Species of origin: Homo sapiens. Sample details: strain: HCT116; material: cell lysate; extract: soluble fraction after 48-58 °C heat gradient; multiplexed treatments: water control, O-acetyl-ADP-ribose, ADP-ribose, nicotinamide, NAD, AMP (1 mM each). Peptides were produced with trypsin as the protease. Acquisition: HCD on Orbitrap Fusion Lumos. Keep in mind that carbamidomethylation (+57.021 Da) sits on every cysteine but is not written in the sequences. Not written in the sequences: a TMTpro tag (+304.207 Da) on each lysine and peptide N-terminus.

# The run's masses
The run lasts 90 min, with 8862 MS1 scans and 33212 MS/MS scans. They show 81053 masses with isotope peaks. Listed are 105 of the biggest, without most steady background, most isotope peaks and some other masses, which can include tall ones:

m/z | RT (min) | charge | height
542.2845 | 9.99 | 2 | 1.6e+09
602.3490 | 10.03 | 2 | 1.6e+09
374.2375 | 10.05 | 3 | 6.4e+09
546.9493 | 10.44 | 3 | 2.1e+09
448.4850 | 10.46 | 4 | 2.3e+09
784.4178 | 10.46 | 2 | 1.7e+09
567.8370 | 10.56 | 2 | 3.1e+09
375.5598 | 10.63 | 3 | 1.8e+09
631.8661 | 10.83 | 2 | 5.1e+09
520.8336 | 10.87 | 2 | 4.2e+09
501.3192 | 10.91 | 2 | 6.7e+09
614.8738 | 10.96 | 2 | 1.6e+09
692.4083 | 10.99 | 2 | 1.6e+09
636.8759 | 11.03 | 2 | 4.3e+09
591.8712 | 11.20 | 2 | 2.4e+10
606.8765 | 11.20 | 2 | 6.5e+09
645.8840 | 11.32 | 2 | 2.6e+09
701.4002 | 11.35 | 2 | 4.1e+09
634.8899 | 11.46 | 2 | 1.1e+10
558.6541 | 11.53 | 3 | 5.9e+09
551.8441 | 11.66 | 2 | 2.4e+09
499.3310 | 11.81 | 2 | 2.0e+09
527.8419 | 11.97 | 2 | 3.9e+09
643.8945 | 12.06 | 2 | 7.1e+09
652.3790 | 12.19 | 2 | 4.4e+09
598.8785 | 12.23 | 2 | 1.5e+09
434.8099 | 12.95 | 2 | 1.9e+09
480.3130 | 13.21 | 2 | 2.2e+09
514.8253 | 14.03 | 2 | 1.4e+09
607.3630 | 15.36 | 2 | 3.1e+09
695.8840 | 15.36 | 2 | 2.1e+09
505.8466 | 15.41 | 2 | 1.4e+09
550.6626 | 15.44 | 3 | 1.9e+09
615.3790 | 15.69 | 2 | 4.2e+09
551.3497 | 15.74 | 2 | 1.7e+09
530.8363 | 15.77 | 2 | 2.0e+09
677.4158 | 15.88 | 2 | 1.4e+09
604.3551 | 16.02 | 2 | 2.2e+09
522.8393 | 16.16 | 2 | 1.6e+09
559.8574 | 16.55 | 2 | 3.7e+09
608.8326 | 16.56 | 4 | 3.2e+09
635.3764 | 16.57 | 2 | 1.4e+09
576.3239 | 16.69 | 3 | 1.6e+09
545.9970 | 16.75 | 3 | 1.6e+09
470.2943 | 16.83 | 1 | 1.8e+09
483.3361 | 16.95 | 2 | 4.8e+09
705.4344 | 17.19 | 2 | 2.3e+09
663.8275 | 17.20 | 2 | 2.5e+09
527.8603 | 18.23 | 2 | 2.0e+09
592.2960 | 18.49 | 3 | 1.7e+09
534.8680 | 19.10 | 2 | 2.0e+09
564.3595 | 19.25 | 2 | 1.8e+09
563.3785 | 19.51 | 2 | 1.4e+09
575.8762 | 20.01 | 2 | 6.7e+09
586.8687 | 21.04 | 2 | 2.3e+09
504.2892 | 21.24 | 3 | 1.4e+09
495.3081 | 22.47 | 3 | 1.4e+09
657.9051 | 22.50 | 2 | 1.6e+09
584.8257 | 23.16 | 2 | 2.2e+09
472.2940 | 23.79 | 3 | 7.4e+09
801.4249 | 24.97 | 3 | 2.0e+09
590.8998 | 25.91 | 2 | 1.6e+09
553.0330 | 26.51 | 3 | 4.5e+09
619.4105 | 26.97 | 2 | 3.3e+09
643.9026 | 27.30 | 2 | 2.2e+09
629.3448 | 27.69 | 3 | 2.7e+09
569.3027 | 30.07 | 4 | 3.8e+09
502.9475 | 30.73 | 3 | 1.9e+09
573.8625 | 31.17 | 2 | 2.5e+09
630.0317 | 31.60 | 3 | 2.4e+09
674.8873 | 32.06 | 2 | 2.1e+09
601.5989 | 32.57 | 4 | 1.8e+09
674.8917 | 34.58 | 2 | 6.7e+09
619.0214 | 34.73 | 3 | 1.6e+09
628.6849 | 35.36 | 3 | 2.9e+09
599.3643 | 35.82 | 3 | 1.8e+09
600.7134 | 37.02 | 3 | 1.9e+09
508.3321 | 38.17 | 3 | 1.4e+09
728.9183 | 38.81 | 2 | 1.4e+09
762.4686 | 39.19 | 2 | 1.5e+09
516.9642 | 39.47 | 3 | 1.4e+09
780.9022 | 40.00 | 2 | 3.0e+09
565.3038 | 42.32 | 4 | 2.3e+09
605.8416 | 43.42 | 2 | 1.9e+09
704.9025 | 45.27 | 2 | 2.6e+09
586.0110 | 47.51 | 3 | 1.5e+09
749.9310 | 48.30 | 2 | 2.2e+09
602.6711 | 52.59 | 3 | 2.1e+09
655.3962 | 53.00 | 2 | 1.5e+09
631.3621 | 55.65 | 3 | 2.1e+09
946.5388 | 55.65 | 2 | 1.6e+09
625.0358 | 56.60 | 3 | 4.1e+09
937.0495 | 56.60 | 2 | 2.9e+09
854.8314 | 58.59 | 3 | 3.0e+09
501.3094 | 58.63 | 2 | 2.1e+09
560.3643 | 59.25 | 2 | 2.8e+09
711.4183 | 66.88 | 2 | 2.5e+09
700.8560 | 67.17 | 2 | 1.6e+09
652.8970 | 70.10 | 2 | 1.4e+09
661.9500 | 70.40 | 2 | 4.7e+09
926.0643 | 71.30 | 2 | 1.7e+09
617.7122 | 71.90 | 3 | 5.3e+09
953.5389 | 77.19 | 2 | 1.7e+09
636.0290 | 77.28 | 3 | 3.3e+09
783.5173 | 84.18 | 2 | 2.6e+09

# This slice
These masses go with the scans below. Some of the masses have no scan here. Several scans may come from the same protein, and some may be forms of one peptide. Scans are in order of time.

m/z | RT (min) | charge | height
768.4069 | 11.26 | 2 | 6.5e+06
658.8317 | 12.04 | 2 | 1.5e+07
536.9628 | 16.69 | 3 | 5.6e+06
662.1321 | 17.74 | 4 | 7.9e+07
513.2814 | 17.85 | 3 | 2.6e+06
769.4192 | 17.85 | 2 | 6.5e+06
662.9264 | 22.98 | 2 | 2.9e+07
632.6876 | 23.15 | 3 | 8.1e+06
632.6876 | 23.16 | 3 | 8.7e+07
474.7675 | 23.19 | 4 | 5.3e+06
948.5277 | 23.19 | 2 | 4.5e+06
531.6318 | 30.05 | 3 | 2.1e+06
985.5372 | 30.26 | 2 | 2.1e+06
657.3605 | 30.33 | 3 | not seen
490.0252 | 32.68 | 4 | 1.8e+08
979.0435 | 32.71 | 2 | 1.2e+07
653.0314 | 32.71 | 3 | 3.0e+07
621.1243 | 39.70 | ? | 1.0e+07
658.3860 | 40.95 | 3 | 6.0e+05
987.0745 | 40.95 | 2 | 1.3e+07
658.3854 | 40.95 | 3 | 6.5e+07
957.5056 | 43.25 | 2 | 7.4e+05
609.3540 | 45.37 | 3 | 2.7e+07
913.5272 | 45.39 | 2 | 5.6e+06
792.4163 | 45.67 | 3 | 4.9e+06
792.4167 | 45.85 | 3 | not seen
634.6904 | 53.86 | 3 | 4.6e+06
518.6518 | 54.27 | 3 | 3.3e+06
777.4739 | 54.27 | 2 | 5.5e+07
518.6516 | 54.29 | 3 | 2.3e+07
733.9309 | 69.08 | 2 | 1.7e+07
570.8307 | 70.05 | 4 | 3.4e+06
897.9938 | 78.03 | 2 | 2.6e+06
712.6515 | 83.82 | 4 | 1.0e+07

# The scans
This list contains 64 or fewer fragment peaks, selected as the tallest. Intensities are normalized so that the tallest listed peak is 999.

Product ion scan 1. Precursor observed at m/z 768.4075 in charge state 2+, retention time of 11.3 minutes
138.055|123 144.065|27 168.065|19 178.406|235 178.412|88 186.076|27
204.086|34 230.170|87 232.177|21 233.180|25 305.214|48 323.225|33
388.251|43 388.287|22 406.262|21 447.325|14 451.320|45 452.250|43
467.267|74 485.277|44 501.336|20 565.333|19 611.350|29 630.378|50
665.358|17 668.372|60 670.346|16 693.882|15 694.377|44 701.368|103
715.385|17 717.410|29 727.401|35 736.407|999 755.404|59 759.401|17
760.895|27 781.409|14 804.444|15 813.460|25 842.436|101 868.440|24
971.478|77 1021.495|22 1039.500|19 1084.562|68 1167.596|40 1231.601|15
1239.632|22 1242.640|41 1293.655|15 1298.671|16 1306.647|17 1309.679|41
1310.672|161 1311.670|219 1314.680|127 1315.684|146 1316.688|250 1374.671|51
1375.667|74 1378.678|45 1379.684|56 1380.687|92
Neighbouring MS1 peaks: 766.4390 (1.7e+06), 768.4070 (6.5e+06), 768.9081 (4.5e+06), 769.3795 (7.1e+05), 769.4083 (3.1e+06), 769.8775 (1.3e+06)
Shortlist:
  M[Oxidation]LESSGCK (0.90)
Source protein: Pleckstrin homology-like domain family A member 1 (PHLDA1, Q8WV24)
Ion assignments:
prec-CH4SO^2+ 736.41
y5 842.44
y6 971.48
y7 1084.56
y3 668.37
y4 755.40
b3-CH4SO 630.38
intact tag 305.21
y1 451.32
b3 694.38
b1 452.25
y2 611.35
b4-CH4SO 717.41
b5 868.44
b7-CH4SO 1021.50
b2-CH4SO 501.34
b2 565.33
prec-H2O^2+ 759.40
b5-CH4SO 804.44
b4 781.41

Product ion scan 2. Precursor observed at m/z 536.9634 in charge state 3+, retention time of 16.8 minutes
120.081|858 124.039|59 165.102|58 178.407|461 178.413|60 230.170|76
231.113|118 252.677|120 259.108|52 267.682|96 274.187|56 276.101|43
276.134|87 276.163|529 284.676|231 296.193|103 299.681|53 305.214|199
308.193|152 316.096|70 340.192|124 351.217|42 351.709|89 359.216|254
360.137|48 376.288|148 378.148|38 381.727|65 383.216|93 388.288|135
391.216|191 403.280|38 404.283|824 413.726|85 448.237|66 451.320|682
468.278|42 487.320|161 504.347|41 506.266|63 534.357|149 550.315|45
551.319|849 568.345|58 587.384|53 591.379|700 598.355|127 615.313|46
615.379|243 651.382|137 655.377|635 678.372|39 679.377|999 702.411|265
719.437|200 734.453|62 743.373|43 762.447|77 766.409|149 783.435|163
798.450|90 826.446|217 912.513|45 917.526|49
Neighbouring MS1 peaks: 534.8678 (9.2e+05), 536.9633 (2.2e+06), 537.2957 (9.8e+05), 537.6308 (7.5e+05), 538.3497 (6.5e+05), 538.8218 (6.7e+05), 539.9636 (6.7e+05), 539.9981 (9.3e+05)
Shortlist:
  VM[Oxidation]QFQGM[Oxidation]K (0.99)
Source protein: Legumain (LGMN, Q99538)
Ion assignments:
b3 679.38
imm(F) 120.08
b2 551.32
b1 404.28
y3-CH4SO 591.38
y1 451.32
y3 655.38
b3-CH4SO 615.38
b4 826.45
y4-CH4SO 719.44
intact tag 305.21
y4 783.44
b2-CH4SO 487.32
y2-CH4SO 534.36
y4-NH3 766.41
a1 376.29
a3 651.38
y2 598.36
y2-CH4SO^2+ 267.68
a4 798.45
internal QF 276.13
b4-CH4SO 762.45
y2^2+ 299.68
internal M[Oxidation]Q 276.10

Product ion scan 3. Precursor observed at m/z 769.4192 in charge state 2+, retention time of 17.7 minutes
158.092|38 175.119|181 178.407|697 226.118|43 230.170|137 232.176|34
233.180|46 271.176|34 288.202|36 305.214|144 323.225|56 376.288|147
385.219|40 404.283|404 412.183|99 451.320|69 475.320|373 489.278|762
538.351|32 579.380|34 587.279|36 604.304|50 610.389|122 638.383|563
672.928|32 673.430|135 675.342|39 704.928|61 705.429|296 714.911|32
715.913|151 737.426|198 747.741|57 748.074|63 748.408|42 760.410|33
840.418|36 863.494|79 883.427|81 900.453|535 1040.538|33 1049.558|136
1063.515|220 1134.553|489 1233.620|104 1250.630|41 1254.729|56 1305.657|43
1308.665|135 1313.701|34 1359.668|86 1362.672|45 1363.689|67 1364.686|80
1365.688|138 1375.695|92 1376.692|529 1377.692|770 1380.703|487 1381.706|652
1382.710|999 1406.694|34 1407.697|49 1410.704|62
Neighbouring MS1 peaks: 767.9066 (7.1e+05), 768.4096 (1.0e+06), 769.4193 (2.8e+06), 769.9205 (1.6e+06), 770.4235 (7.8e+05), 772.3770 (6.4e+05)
Shortlist:
  VAYPQADSNLR (0.99)
Source protein: Nuclear pore complex protein Nup133 (NUP133, Q8WUM0)
Ion assignments:
y4 489.28
b3 638.38
y8 900.45
y10 1134.55
b1 404.28
b2 475.32
y9 1063.52
y1 175.12
a1 376.29
intact tag 305.21
b7 1049.56
a3 610.39
internal PQAD 412.18
y8-NH3 883.43
b5 863.49
y5 604.30
b9 1250.63
y3-NH3 385.22
y6 675.34
y1-NH3 158.09
y2 288.20
y5-NH3 587.28
y2-NH3 271.18
prec-H2O^2+ 760.41

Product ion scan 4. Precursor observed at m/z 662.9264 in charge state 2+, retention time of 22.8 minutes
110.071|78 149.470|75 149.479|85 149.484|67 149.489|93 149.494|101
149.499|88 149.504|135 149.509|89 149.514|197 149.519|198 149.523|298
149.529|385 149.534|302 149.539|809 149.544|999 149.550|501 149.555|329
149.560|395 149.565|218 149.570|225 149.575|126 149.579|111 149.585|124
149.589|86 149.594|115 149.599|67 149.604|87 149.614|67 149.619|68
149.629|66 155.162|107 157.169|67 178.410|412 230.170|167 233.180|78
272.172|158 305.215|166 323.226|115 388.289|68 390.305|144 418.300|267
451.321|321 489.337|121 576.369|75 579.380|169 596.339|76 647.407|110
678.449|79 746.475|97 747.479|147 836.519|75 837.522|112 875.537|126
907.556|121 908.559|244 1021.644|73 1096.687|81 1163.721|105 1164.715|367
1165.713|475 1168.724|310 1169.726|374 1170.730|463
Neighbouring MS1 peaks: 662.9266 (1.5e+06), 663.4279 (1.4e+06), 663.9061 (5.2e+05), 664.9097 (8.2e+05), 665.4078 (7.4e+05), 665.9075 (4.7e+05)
Shortlist:
  IASAVQK (0.80)
  LASAVQK (0.10)
The I/L forms fit the peaks equally well.
Source protein: Laminin subunit gamma-1 (LAMC1, P11047) (or a close relative)
Ion assignments (best match):
y1 451.32
b1 418.30
y2 579.38
intact tag 305.22
a1 390.31
b2 489.34
y6 907.56
b4 647.41
b5 746.48
y3 678.45
y5 836.52
b3 576.37

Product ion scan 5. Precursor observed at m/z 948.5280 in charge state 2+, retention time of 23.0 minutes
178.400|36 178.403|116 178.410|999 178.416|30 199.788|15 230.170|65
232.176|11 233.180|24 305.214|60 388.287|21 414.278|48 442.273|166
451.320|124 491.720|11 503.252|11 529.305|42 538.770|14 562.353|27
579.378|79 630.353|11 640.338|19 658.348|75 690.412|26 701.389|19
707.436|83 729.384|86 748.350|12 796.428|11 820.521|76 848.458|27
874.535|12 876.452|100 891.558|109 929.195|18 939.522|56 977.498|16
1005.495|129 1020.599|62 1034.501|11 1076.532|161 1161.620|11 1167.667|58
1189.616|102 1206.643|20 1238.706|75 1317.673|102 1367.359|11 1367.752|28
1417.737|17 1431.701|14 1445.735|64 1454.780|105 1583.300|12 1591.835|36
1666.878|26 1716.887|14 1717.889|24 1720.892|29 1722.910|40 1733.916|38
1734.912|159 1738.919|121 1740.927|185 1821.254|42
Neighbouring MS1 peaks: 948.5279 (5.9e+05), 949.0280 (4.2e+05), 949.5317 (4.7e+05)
Shortlist:
  HSEAFEALQQK (0.99)
Source protein: Cytoskeleton-associated protein 4 (CKAP4, Q07065)
Ion assignments:
b1 442.27
b7 1076.53
b6 1005.50
y1 451.32
y5 891.56
y10 1454.78
b8 1189.62
b9 1317.67
b5 876.45
b4 729.38
y3 707.44
y2 579.38
y4 820.52
y8 1238.71
b3 658.35
b10 1445.74
y6 1020.60
intact tag 305.21
y7 1167.67
prec-H2O^2+ 939.52
a1 414.28
b2 529.31
y9 1367.75
a5 848.46
y2-NH3 562.35
y3-NH3 690.41
b3-H2O 640.34
a4 701.39
a10 1417.74
a6 977.50
b7^2+ 538.77
y5-NH3 874.54
a3 630.35
a8 1161.62
b6^2+ 503.25

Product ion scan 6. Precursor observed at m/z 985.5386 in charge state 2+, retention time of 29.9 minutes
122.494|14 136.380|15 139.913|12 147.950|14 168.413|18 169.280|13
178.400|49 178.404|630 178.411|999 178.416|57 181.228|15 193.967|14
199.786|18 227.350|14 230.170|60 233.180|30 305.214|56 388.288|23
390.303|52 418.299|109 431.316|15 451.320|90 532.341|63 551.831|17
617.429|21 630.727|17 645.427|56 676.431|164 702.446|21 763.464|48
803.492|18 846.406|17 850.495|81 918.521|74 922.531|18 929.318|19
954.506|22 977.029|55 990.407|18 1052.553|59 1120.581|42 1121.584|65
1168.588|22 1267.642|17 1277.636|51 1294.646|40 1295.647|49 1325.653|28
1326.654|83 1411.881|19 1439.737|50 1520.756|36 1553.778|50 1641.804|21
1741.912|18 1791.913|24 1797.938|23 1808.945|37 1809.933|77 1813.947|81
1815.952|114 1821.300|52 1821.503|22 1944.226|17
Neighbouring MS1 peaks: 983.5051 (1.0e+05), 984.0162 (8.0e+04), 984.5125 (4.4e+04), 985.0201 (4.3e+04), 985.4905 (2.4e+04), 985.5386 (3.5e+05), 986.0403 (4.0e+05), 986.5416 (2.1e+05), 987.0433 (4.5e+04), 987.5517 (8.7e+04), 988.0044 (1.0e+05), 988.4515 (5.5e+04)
Shortlist:
  LNLGTDSDSSPQK (0.99)
Source protein: Serine/threonine-protein kinase N1 (PKN1, Q16512)
Ion assignments:
y3 676.43
b1 418.30
y1 451.32
y5 850.50
b6 918.52
b2 532.34
y7 1052.55
intact tag 305.21
b3 645.43
prec-NH3^2+ 977.03
a1 390.30
b10 isotope 1295.65
y4 763.46
b8 1120.58
b10 1294.65
y10 1325.65
a3 617.43
b4 702.45
b5 803.49

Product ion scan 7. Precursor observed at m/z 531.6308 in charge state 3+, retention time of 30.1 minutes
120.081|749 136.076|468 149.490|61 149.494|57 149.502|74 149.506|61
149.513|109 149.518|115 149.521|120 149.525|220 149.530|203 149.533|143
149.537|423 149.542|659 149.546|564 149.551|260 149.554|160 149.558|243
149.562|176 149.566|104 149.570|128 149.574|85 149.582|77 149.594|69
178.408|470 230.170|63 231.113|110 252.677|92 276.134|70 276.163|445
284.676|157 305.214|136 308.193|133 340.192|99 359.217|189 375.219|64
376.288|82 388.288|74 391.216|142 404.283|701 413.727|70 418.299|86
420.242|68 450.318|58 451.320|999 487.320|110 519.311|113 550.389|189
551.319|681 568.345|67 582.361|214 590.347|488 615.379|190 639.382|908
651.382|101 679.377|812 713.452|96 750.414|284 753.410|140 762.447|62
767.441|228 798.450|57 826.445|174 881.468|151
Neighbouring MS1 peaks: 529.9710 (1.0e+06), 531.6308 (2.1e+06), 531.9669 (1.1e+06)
Compared with scan 2, this peptide measures about 16.00 Da lighter. Recurring here: that scan's b1, b2, b3, b4 and y1. Moved by the same mass: scan 2's y2 to 582.36, y3 to 639.38, y4 to 767.44.
Shortlist:
  VM[Oxidation]QFQGMK (0.99)
Source protein: Legumain (LGMN, Q99538)
Ion assignments:
y1 451.32
y3 639.38
b3 679.38
imm(F) 120.08
b1 404.28
b2 551.32
y4-NH3 750.41
y4 767.44
y2 582.36
b3-CH4SO 615.38
b4 826.45
intact tag 305.21
b2-CH4SO 487.32
a3 651.38
a1 376.29
internal QF 276.13
b4-CH4SO 762.45
a4 798.45

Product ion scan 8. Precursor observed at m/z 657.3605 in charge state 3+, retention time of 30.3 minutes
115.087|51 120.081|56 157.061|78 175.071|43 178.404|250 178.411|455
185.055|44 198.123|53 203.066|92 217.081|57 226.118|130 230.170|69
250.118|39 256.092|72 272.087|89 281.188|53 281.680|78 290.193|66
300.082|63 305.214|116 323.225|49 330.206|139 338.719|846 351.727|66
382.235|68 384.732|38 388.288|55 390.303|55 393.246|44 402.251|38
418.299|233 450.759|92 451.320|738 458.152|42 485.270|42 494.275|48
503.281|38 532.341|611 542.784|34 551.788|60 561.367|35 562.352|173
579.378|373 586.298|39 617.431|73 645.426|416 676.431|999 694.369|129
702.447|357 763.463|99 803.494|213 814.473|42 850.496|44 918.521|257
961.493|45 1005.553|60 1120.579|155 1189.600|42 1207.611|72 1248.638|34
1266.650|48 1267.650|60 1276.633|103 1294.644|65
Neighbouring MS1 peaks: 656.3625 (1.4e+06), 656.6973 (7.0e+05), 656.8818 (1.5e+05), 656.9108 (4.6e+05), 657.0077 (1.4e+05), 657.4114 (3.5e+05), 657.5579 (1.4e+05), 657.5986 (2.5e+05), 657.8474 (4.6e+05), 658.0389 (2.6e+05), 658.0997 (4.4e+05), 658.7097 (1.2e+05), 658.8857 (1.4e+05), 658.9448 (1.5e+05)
The same neutral mass as scan 6, in a different charge state and at about the same time. The peaks in common include that scan's b5, b6, b8, b10, y1, y3, y4 and y5.
Shortlist:
  LNLGTDSDSSPQK (0.99)
Source protein: Serine/threonine-protein kinase N1 (PKN1, Q16512)
Ion assignments:
y3 676.43
y3^2+ 338.72
y1 451.32
b2 532.34
b3 645.43
y2 579.38
b4 702.45
b6 918.52
b1 418.30
b5 803.49
y2-NH3 562.35
b8 1120.58
y3-NH3^2+ 330.21
internal PQ 226.12
intact tag 305.21
b10-H2O 1276.63
y4 763.46
internal DS 203.07
y2-NH3^2+ 281.68
internal SS-H2O 157.06
a3 617.43
b9 1207.61
y4^2+ 382.24
y2^2+ 290.19
b10 1294.64
a10 isotope 1267.65
b7 1005.55
internal TD 217.08
a1 390.30
internal PQ-CO 198.12
a10 1266.65
internal DS-H2O 185.06
y5 850.50
internal SS 175.07
b9-H2O 1189.60
y2-H2O 561.37

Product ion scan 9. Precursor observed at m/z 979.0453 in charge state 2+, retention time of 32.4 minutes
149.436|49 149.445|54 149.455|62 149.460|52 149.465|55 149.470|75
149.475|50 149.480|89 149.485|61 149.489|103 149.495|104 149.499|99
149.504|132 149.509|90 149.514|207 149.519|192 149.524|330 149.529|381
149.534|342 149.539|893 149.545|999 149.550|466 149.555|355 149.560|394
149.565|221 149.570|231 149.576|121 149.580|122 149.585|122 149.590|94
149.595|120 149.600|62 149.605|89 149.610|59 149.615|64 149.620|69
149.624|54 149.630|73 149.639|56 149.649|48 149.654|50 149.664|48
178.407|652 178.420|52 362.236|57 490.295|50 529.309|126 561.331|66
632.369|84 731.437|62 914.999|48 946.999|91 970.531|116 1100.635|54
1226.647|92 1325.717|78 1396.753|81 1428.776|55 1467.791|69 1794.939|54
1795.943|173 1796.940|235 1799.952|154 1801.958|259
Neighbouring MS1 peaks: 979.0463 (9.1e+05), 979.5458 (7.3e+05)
Shortlist:
  GQAAVQQLQAEGLSPR (0.90)
Source protein: Carbonyl reductase [NADPH] 1 (CBR1, P16152) (or a close relative)
Ion assignments:
y5 529.31
y9 970.53
y11 1226.65
b4 632.37
y13 1396.75
y12 1325.72
y14 1467.79
b3 561.33
b5 731.44
b1 362.24
b11 1428.78
b8 1100.64
b2 490.30

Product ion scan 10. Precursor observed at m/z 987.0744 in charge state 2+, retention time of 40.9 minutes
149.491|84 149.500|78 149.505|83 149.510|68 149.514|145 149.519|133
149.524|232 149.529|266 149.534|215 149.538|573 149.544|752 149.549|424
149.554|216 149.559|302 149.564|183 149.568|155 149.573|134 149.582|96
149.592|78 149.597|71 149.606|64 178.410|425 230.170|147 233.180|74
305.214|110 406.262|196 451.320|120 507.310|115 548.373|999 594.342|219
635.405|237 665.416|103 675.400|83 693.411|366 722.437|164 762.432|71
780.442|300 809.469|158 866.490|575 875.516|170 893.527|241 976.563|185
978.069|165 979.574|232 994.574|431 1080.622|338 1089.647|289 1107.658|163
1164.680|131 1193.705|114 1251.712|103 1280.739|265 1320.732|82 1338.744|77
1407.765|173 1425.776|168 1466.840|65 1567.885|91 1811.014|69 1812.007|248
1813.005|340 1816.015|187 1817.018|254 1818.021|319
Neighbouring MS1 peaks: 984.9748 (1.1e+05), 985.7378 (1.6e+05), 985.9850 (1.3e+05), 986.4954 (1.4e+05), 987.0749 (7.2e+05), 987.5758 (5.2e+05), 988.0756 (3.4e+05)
Shortlist:
  TTSVSLTIGSSSPK (0.99)
Source protein: Palladin (PALLD, Q8WX93)
Ion assignments:
y2 548.37
y6 866.49
b7 994.57
b4 693.41
y8 1080.62
b5 780.44
b8-H2O 1089.65
y10 1280.74
b6 893.53
y3 635.41
y7 979.57
b3 594.34
b1 406.26
b7-H2O 976.56
b12-H2O 1407.77
b6-H2O 875.52
b12 1425.78
prec-H2O^2+ 978.07
y4 722.44
b8 1107.66
y5 809.47
b9 1164.68
y1 451.32
b2 507.31
y9 1193.71
intact tag 305.21
b10 1251.71
a4 665.42
y13 1567.89
b4-H2O 675.40
b11-H2O 1320.73
b11 1338.74
b5-H2O 762.43
y12 1466.84

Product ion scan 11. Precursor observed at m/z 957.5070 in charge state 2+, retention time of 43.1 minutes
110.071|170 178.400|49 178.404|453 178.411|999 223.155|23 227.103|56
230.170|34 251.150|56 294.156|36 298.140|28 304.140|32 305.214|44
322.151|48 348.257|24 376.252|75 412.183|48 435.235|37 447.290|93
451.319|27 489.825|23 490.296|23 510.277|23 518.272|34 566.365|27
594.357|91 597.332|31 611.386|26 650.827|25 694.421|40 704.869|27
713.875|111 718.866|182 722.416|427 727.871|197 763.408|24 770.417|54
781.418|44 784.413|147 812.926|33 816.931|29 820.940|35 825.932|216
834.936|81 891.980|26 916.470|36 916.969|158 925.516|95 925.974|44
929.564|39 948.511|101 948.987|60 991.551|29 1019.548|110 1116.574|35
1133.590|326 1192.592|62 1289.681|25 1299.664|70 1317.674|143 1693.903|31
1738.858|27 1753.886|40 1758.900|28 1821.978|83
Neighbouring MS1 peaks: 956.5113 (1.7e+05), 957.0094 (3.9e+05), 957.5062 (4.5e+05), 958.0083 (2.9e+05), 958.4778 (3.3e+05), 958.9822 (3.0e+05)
Shortlist:
  AAFQPEANPSHLTLN (0.99)
Source protein: Palladin (PALLD, Q8WX93)
Ion assignments:
b4 722.42
b8 1133.59
b13-H2O^2+ 825.93
b11^2+ 727.87
b11-H2O^2+ 718.87
imm(H) 110.07
b12^2+ 784.41
b10 1317.67
b7 1019.55
b6 948.51
b2 447.29
b3 594.36
b13^2+ 834.94
b1 376.25
b10-H2O 1299.66
y11 1192.59
prec-NH3^2+ 948.99
internal HL 251.15
internal PE 227.10
internal PSH 322.15
internal PEAN 412.18
intact tag 305.21
y7 781.42
a4 694.42
internal PSHL 435.24
b8-NH3 1116.57
internal PSH-H2O 304.14
y5 597.33
a7 991.55
internal PEA 298.14
a3 566.37
a10 1289.68
y7-H2O 763.41
a1 348.26
internal HL-CO 223.16

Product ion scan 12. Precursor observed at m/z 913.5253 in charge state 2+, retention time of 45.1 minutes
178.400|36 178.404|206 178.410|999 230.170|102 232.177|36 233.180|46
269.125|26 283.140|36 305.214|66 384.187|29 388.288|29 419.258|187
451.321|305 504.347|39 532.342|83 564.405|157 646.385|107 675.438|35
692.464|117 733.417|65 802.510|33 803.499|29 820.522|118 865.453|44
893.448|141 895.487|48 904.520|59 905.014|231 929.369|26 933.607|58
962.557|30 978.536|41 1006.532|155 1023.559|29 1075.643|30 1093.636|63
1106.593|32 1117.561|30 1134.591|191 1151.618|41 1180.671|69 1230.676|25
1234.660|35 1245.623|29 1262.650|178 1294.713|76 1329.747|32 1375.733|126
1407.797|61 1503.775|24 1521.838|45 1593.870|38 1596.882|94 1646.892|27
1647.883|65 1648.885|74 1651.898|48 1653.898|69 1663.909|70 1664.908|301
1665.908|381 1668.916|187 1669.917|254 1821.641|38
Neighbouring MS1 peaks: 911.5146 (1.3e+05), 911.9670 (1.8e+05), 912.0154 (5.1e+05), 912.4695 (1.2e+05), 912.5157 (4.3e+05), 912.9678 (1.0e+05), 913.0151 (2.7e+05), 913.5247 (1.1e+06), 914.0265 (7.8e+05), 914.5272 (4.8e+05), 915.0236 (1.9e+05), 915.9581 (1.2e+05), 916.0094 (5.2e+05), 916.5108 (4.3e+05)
Shortlist:
  NLNSCLQQLK (0.99)
Source protein: Golgin subfamily A member 3 (GOLGA3, Q08378)
Ion assignments:
y1 451.32
prec-NH3^2+ 905.01
b7 1134.59
b1 419.26
b8 1262.65
y2 564.41
b6 1006.53
b5 893.45
b9 1375.73
y4 820.52
y3 692.46
b3 646.39
b2 532.34
y8 1294.71
y7 1180.67
intact tag 305.21
b4 733.42
y6 1093.64
y9 1407.80
prec-H2O^2+ 904.52
y5 933.61
a5 865.45
a6 978.54
a2 504.35
y3-NH3 675.44
a8 1234.66
y4-H2O 802.51
a7 1106.59
b7-NH3 1117.56
y4-NH3 803.50
b8-NH3 1245.62

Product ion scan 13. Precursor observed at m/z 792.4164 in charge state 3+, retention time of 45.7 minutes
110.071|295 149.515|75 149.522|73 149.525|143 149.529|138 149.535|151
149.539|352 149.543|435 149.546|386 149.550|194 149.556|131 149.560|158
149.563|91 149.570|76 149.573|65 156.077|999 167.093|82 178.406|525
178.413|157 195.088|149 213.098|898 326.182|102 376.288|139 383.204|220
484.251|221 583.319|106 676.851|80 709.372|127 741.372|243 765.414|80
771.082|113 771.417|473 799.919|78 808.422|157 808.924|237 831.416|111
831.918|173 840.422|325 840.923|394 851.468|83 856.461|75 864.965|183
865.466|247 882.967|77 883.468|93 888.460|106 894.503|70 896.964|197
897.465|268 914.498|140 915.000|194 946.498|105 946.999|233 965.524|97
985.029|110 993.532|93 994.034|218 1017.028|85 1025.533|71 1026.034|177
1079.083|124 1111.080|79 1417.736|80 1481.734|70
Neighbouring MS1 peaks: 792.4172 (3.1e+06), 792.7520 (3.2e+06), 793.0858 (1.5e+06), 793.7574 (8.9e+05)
Shortlist:
  VM[Oxidation]DRPGNYVEPTIVTGLGH (0.85)
  VMDRP[Oxidation]GNYVEPTIVTGLGH (0.15)
The doubt is over which residue is modified.
Source protein: Alpha-aminoadipic semialdehyde dehydrogenase (ALDH7A1, P49419)
Ion assignments (best match):
y1 156.08
y2 213.10
b12^2+ isotope 840.92
b12^2+ 840.42
imm(H) 110.07
b13^2+ isotope 897.47
b10^2+ 741.37
b14^2+ isotope 947.00
y5 484.25
y4 383.20
b13^2+ 896.96
b12-H2O^2+ isotope 831.92
y2-H2O 195.09
a1 376.29
prec-CH4SO^3+ 771.08
b12-H2O^2+ 831.42
y6 583.32
b14^2+ 946.50
y3 326.18
b16-NH3^2+ 1017.03
b9^2+ 676.85
b10-CH4SO 1417.74
b16^2+ 1025.53
y9 894.50
b10 1481.73

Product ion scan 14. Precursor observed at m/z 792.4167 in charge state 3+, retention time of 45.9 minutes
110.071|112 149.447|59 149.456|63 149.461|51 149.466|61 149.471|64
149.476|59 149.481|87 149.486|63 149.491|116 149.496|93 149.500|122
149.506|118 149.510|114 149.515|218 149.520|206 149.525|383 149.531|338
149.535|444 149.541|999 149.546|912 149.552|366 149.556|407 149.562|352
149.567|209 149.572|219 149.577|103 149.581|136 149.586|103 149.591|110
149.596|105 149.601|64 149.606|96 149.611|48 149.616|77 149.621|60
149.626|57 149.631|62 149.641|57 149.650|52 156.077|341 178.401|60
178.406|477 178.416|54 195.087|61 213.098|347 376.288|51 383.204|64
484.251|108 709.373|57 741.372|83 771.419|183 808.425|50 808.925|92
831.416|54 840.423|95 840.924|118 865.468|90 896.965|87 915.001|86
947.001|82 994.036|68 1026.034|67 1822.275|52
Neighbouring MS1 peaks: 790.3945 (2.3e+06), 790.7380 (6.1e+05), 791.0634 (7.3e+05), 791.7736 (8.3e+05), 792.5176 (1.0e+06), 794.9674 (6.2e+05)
The same precursor as scan 13 and at about the same time. The peaks in common include that scan's b10^2+, b12^2+, b13^2+, y1, y2, y4 and y5.
Shortlist:
  VM[Oxidation]DRPGNYVEPTIVTGLGH (0.65)
  VMDRP[Oxidation]GNYVEPTIVTGLGH (0.10)
  anything else (0.25)
The doubt is over which residue is modified.
Source protein: Alpha-aminoadipic semialdehyde dehydrogenase (ALDH7A1, P49419), if the peptide is right
Ion assignments (best match):
y2 213.10
y1 156.08
b12^2+ isotope 840.92
imm(H) 110.07
y5 484.25
b12^2+ 840.42
b13^2+ 896.97
b10^2+ 741.37
y4 383.20
y2-H2O 195.09
b12-H2O^2+ 831.42
a1 376.29

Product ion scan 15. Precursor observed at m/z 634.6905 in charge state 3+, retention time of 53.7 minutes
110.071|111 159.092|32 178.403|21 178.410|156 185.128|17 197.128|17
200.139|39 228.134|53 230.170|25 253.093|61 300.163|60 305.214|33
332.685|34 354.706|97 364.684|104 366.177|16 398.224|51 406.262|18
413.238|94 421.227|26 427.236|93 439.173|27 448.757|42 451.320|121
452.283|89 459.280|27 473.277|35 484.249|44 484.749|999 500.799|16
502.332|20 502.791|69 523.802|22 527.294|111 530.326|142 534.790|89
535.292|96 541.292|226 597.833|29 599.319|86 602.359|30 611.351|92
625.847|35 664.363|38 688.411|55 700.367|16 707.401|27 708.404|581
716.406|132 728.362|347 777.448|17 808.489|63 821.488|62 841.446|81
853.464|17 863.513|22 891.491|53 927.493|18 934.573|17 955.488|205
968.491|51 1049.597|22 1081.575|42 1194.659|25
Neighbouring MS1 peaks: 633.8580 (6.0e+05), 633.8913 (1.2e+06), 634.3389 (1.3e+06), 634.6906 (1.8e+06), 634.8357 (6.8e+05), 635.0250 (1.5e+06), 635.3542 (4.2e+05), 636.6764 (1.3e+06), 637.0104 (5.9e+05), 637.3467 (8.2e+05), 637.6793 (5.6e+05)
Shortlist:
  PQWHDLLPCK (0.99)
Source protein: DnaJ homolog subfamily C member 1 (DNAJC1, Q96KC8)
Ion assignments:
b5^2+ 484.75
y3 708.40
b6^2+ 541.29
b2 530.33
b3 716.41
y1 451.32
imm(H) 110.07
y3^2+ 354.71
b4^2+ 427.24
y2 611.35
y4 821.49
internal HD 253.09
a3 688.41
b5 968.49
b6 1081.58
intact tag 305.21
imm(W) 159.09
b7^2+ 597.83
internal WHD 439.17
y5-NH3^2+ 459.28
b7 1194.66
y6 1049.60
a2 502.33
b4 853.46
y5 934.57
internal HDL 366.18

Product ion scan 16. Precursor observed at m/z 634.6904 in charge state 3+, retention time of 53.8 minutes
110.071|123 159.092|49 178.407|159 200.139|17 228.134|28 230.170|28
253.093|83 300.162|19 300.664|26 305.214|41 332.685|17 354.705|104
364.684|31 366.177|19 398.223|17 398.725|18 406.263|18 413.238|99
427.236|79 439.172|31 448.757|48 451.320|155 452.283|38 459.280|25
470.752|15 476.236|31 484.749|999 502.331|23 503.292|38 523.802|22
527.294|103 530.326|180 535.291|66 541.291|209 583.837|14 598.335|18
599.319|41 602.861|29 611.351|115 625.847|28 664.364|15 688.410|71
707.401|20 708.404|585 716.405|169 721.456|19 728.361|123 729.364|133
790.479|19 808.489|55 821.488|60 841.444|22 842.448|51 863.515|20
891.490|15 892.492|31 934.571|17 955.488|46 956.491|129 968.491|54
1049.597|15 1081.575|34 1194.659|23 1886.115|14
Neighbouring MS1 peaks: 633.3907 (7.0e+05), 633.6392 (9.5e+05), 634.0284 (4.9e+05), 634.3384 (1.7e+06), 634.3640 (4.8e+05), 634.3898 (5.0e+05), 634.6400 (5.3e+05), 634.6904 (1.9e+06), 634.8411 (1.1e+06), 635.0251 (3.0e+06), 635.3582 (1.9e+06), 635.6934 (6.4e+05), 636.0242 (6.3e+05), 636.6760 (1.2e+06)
The same precursor as scan 15 and at about the same time. The peaks in common include that scan's b7, y1, y2, y3, y3^2+, y4, y5 and y6.
Shortlist:
  PQWHDLLPCK (0.99)
Source protein: DnaJ homolog subfamily C member 1 (DNAJC1, Q96KC8)
Ion assignments:
b5^2+ 484.75
y3 708.40
b6^2+ 541.29
b2 530.33
b3 716.41
y1 451.32
imm(H) 110.07
y2 611.35
y3^2+ 354.71
internal HD 253.09
b4^2+ 427.24
a3 688.41
y4 821.49
b5 968.49
imm(W) 159.09
intact tag 305.21
b6 1081.58
internal WHD 439.17
b5-NH3^2+ 476.24
y5-NH3^2+ 459.28
b7 1194.66
a2 502.33
internal HDL 366.18
y5 934.57
y6 1049.60

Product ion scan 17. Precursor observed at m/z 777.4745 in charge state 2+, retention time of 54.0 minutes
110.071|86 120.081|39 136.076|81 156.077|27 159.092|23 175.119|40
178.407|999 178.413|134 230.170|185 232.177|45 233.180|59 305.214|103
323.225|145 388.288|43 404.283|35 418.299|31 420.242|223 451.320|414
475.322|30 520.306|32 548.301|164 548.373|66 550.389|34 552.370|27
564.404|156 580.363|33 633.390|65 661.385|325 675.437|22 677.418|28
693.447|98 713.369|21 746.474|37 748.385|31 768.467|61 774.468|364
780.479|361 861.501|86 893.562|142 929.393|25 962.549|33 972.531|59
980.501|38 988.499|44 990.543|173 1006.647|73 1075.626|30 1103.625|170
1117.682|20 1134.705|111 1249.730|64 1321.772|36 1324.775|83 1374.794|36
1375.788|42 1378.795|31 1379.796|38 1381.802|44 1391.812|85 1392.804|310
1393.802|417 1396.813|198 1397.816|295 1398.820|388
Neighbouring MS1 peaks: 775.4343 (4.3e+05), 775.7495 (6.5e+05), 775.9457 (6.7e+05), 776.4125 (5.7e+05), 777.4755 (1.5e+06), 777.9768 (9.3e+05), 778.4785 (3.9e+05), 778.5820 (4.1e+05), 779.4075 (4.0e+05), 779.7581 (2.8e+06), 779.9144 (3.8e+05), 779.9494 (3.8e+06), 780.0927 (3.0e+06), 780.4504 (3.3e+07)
Shortlist:
  DQLISELK (0.99)
Source protein: Golgin subfamily A member 3 (GOLGA3, Q08378)
Ion assignments:
y1 451.32
b4 774.47
y4 780.48
b3 661.39
b1 420.24
b6 990.54
b7 1103.63
b2 548.30
y2 564.40
y5 893.56
y7 1134.71
intact tag 305.21
y3 693.45
b5 861.50
y6 1006.65
a3 633.39
prec-H2O^2+ 768.47
b6-H2O 972.53
a4 746.47
a6 962.55
a2 520.31
a7 1075.63
y3-H2O 675.44
y7-NH3 1117.68

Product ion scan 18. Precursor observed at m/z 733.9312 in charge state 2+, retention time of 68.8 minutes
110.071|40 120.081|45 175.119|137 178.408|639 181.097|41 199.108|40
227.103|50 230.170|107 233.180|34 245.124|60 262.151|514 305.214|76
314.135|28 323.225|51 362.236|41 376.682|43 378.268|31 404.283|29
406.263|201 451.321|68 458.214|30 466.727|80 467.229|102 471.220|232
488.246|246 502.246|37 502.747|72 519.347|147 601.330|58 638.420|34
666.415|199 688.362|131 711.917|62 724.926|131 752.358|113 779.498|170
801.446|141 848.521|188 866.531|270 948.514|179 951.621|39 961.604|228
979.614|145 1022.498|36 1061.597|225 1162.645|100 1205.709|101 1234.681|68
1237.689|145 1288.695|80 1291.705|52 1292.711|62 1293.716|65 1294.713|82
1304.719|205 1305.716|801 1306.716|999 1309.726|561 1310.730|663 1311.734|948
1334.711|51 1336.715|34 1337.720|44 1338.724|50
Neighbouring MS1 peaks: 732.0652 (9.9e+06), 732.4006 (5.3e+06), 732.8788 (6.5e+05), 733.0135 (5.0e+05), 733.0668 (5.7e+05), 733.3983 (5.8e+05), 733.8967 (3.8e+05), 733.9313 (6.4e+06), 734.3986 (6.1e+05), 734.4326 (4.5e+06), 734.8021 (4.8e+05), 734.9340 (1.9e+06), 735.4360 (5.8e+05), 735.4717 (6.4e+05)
Shortlist:
  TLFLSIPESR (0.99)
Source protein: Disks large-associated protein 5 (DLGAP5, Q15398)
Ion assignments:
y2 262.15
b5 866.53
y4 488.25
y4-NH3 471.22
b6-H2O 961.60
y9 1061.60
b1 406.26
b3 666.42
b5-H2O 848.52
y8 948.51
b4 779.50
b2 519.35
b6 979.61
y7 801.45
y1 175.12
prec-H2O^2+ 724.93
y6 688.36
b8 1205.71
intact tag 305.21
y2-NH3 245.12
y5 601.33
imm(F) 120.08
a6 951.62
a3 638.42
a1 378.27
internal PES 314.14

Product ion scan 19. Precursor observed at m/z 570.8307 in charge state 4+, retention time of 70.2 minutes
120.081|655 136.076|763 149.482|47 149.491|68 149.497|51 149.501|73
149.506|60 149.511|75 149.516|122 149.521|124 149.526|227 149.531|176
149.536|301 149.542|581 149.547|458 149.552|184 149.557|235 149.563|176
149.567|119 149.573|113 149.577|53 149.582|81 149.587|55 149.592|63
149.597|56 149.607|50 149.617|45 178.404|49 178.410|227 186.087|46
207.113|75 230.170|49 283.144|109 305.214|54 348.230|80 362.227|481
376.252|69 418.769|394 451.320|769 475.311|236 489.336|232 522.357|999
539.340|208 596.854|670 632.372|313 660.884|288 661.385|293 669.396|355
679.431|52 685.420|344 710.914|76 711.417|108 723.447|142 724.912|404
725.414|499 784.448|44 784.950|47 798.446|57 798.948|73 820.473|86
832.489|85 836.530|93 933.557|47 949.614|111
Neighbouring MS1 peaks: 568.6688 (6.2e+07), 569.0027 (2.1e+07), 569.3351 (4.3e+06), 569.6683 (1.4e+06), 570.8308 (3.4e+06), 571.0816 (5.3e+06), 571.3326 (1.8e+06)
Shortlist:
  ALPHLIQDAGQFYAK (0.99)
Source protein: DnaJ homolog subfamily C member 1 (DNAJC1, Q96KC8)
Ion assignments:
y2 522.36
y1 451.32
imm(Y) 136.08
b8^2+ 596.85
imm(F) 120.08
b11^2+ isotope 725.41
b4^2+ 362.23
b11^2+ 724.91
b5^2+ 418.77
y3 685.42
b9^2+ 632.37
b10^2+ isotope 661.39
b10^2+ 660.88
b6^2+ 475.31
b2 489.34
b7^2+ 539.34
b4 723.45
b6 949.61
b5 836.53
y4 832.49
b12^2+ isotope 798.95
b1 376.25
b12^2+ 798.45
intact tag 305.21
internal GQ 186.09

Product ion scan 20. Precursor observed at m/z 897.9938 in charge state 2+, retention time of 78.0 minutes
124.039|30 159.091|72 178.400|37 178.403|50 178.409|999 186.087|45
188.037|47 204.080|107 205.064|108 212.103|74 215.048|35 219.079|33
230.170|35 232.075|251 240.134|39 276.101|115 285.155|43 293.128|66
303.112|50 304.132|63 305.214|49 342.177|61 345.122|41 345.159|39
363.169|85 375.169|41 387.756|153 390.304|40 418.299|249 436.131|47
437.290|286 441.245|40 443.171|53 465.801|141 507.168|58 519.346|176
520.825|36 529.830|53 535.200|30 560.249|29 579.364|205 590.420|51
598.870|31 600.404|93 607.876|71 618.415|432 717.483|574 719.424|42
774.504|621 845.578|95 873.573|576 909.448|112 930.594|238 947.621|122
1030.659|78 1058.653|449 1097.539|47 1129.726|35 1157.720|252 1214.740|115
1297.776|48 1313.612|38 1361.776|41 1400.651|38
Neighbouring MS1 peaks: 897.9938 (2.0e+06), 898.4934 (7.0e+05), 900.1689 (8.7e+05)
Shortlist: no confident match

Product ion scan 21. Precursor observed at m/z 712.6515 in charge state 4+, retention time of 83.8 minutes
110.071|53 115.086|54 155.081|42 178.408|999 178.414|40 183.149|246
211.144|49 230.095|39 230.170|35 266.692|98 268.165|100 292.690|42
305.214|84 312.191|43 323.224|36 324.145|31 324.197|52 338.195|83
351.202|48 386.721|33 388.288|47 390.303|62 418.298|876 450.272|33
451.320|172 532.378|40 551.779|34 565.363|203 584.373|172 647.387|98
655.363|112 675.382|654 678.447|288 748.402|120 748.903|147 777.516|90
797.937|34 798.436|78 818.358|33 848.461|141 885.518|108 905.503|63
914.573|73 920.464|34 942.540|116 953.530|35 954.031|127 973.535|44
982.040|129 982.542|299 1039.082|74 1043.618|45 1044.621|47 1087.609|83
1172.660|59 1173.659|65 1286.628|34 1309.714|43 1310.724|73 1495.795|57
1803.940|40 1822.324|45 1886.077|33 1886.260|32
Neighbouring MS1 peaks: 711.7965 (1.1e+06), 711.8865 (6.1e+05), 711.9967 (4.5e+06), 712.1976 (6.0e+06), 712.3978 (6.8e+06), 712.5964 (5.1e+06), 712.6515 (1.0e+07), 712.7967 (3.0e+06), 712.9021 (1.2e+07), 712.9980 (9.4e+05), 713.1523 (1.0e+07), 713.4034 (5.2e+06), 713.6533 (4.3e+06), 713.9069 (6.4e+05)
Shortlist:
  LPCPLGPLTVWHEEHVLNK (0.99)
Source protein: Disks large-associated protein 5 (DLGAP5, Q15398)
Ion assignments:
b1 418.30
b3 675.38
y14^2+ isotope 982.54
y3 678.45
internal PL-CO 183.15
y2 565.36
y1 451.32
y9^2+ isotope 748.90
y11^2+ 848.46
y14^2+ 982.04
y9^2+ 748.40
b6 942.54
y8^2+ 655.36
b5 885.52
internal PLG 268.17
a3 647.39
y4 777.52
intact tag 305.21
y5 914.57
y7 isotope 1173.66
a1 390.30
y7 1172.66
y9 1495.80
imm(H) 110.07
internal PL 211.14
y6 isotope 1044.62
y6 1043.62
y14-NH3^2+ 973.54
y8 1309.71
internal PLT 312.19
internal GP 155.08
y13^2+ 953.53
y10^2+ 797.94
internal WH 324.15

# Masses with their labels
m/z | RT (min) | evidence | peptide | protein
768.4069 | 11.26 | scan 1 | M[Oxidation]LESSGCK | PHLDA1
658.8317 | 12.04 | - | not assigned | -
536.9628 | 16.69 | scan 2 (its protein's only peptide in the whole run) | VM[Oxidation]QFQGM[Oxidation]K | LGMN (rests on one peptide)
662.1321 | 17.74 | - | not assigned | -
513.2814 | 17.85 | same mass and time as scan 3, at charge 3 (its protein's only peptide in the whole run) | VAYPQADSNLR | NUP133 (rests on one peptide)
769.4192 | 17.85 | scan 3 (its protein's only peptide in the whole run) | VAYPQADSNLR | NUP133 (rests on one peptide)
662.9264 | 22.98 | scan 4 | IASAVQK (I or L uncertain) | LAMC1 (or a close relative)
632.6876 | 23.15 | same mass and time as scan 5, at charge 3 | HSEAFEALQQK | CKAP4
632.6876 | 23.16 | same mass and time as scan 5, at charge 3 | HSEAFEALQQK | CKAP4
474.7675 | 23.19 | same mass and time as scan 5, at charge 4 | HSEAFEALQQK | CKAP4
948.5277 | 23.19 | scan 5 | HSEAFEALQQK | CKAP4
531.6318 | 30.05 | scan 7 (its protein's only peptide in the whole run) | VM[Oxidation]QFQGMK | LGMN (rests on one peptide)
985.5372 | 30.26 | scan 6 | LNLGTDSDSSPQK | PKN1
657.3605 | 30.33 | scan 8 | LNLGTDSDSSPQK | PKN1
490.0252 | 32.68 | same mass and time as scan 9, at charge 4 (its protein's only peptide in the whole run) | GQAAVQQLQAEGLSPR | CBR1 (or a close relative) (rests on one peptide)
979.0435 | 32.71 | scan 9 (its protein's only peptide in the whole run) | GQAAVQQLQAEGLSPR | CBR1 (or a close relative) (rests on one peptide)
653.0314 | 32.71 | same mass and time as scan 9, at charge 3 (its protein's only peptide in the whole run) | GQAAVQQLQAEGLSPR | CBR1 (or a close relative) (rests on one peptide)
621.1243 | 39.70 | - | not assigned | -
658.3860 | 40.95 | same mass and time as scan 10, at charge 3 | TTSVSLTIGSSSPK | PALLD
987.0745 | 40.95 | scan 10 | TTSVSLTIGSSSPK | PALLD
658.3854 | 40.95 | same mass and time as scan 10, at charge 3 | TTSVSLTIGSSSPK | PALLD
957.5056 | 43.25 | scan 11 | AAFQPEANPSHLTLN | PALLD
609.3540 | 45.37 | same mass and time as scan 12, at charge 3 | NLNSCLQQLK | GOLGA3
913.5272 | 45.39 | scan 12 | NLNSCLQQLK | GOLGA3
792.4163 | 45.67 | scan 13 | VM[Oxidation]DRPGNYVEPTIVTGLGH (site uncertain) | ALDH7A1
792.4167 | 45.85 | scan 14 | VM[Oxidation]DRPGNYVEPTIVTGLGH (uncertain) | ALDH7A1, if the peptide is right
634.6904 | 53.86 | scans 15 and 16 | PQWHDLLPCK | DNAJC1
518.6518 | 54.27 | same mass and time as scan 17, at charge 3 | DQLISELK | GOLGA3
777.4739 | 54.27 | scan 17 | DQLISELK | GOLGA3
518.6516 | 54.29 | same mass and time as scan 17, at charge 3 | DQLISELK | GOLGA3
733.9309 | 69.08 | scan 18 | TLFLSIPESR | DLGAP5
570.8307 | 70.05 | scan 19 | ALPHLIQDAGQFYAK | DNAJC1
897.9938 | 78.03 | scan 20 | not assigned | -
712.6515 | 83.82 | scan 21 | LPCPLGPLTVWHEEHVLNK | DLGAP5

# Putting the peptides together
- Scans 10 and 11: 2 peptides of Palladin (PALLD, Q8WX93). These scans cover residues 390-403 and 1360-1374 of its 1383 residues.
- Scans 12 and 17: 2 peptides of Golgin subfamily A member 3 (GOLGA3, Q08378). These scans cover residues 863-870 and 1427-1436 of its 1498 residues.
- Scans 15, 16 and 19: 2 peptides of DnaJ homolog subfamily C member 1 (DNAJC1, Q96KC8). These scans cover residues 217-226 and 237-251 of its 554 residues.
- Scans 18 and 21: 2 peptides of Disks large-associated protein 5 (DLGAP5, Q15398). These scans cover residues 379-397 and 679-688 of its 846 residues.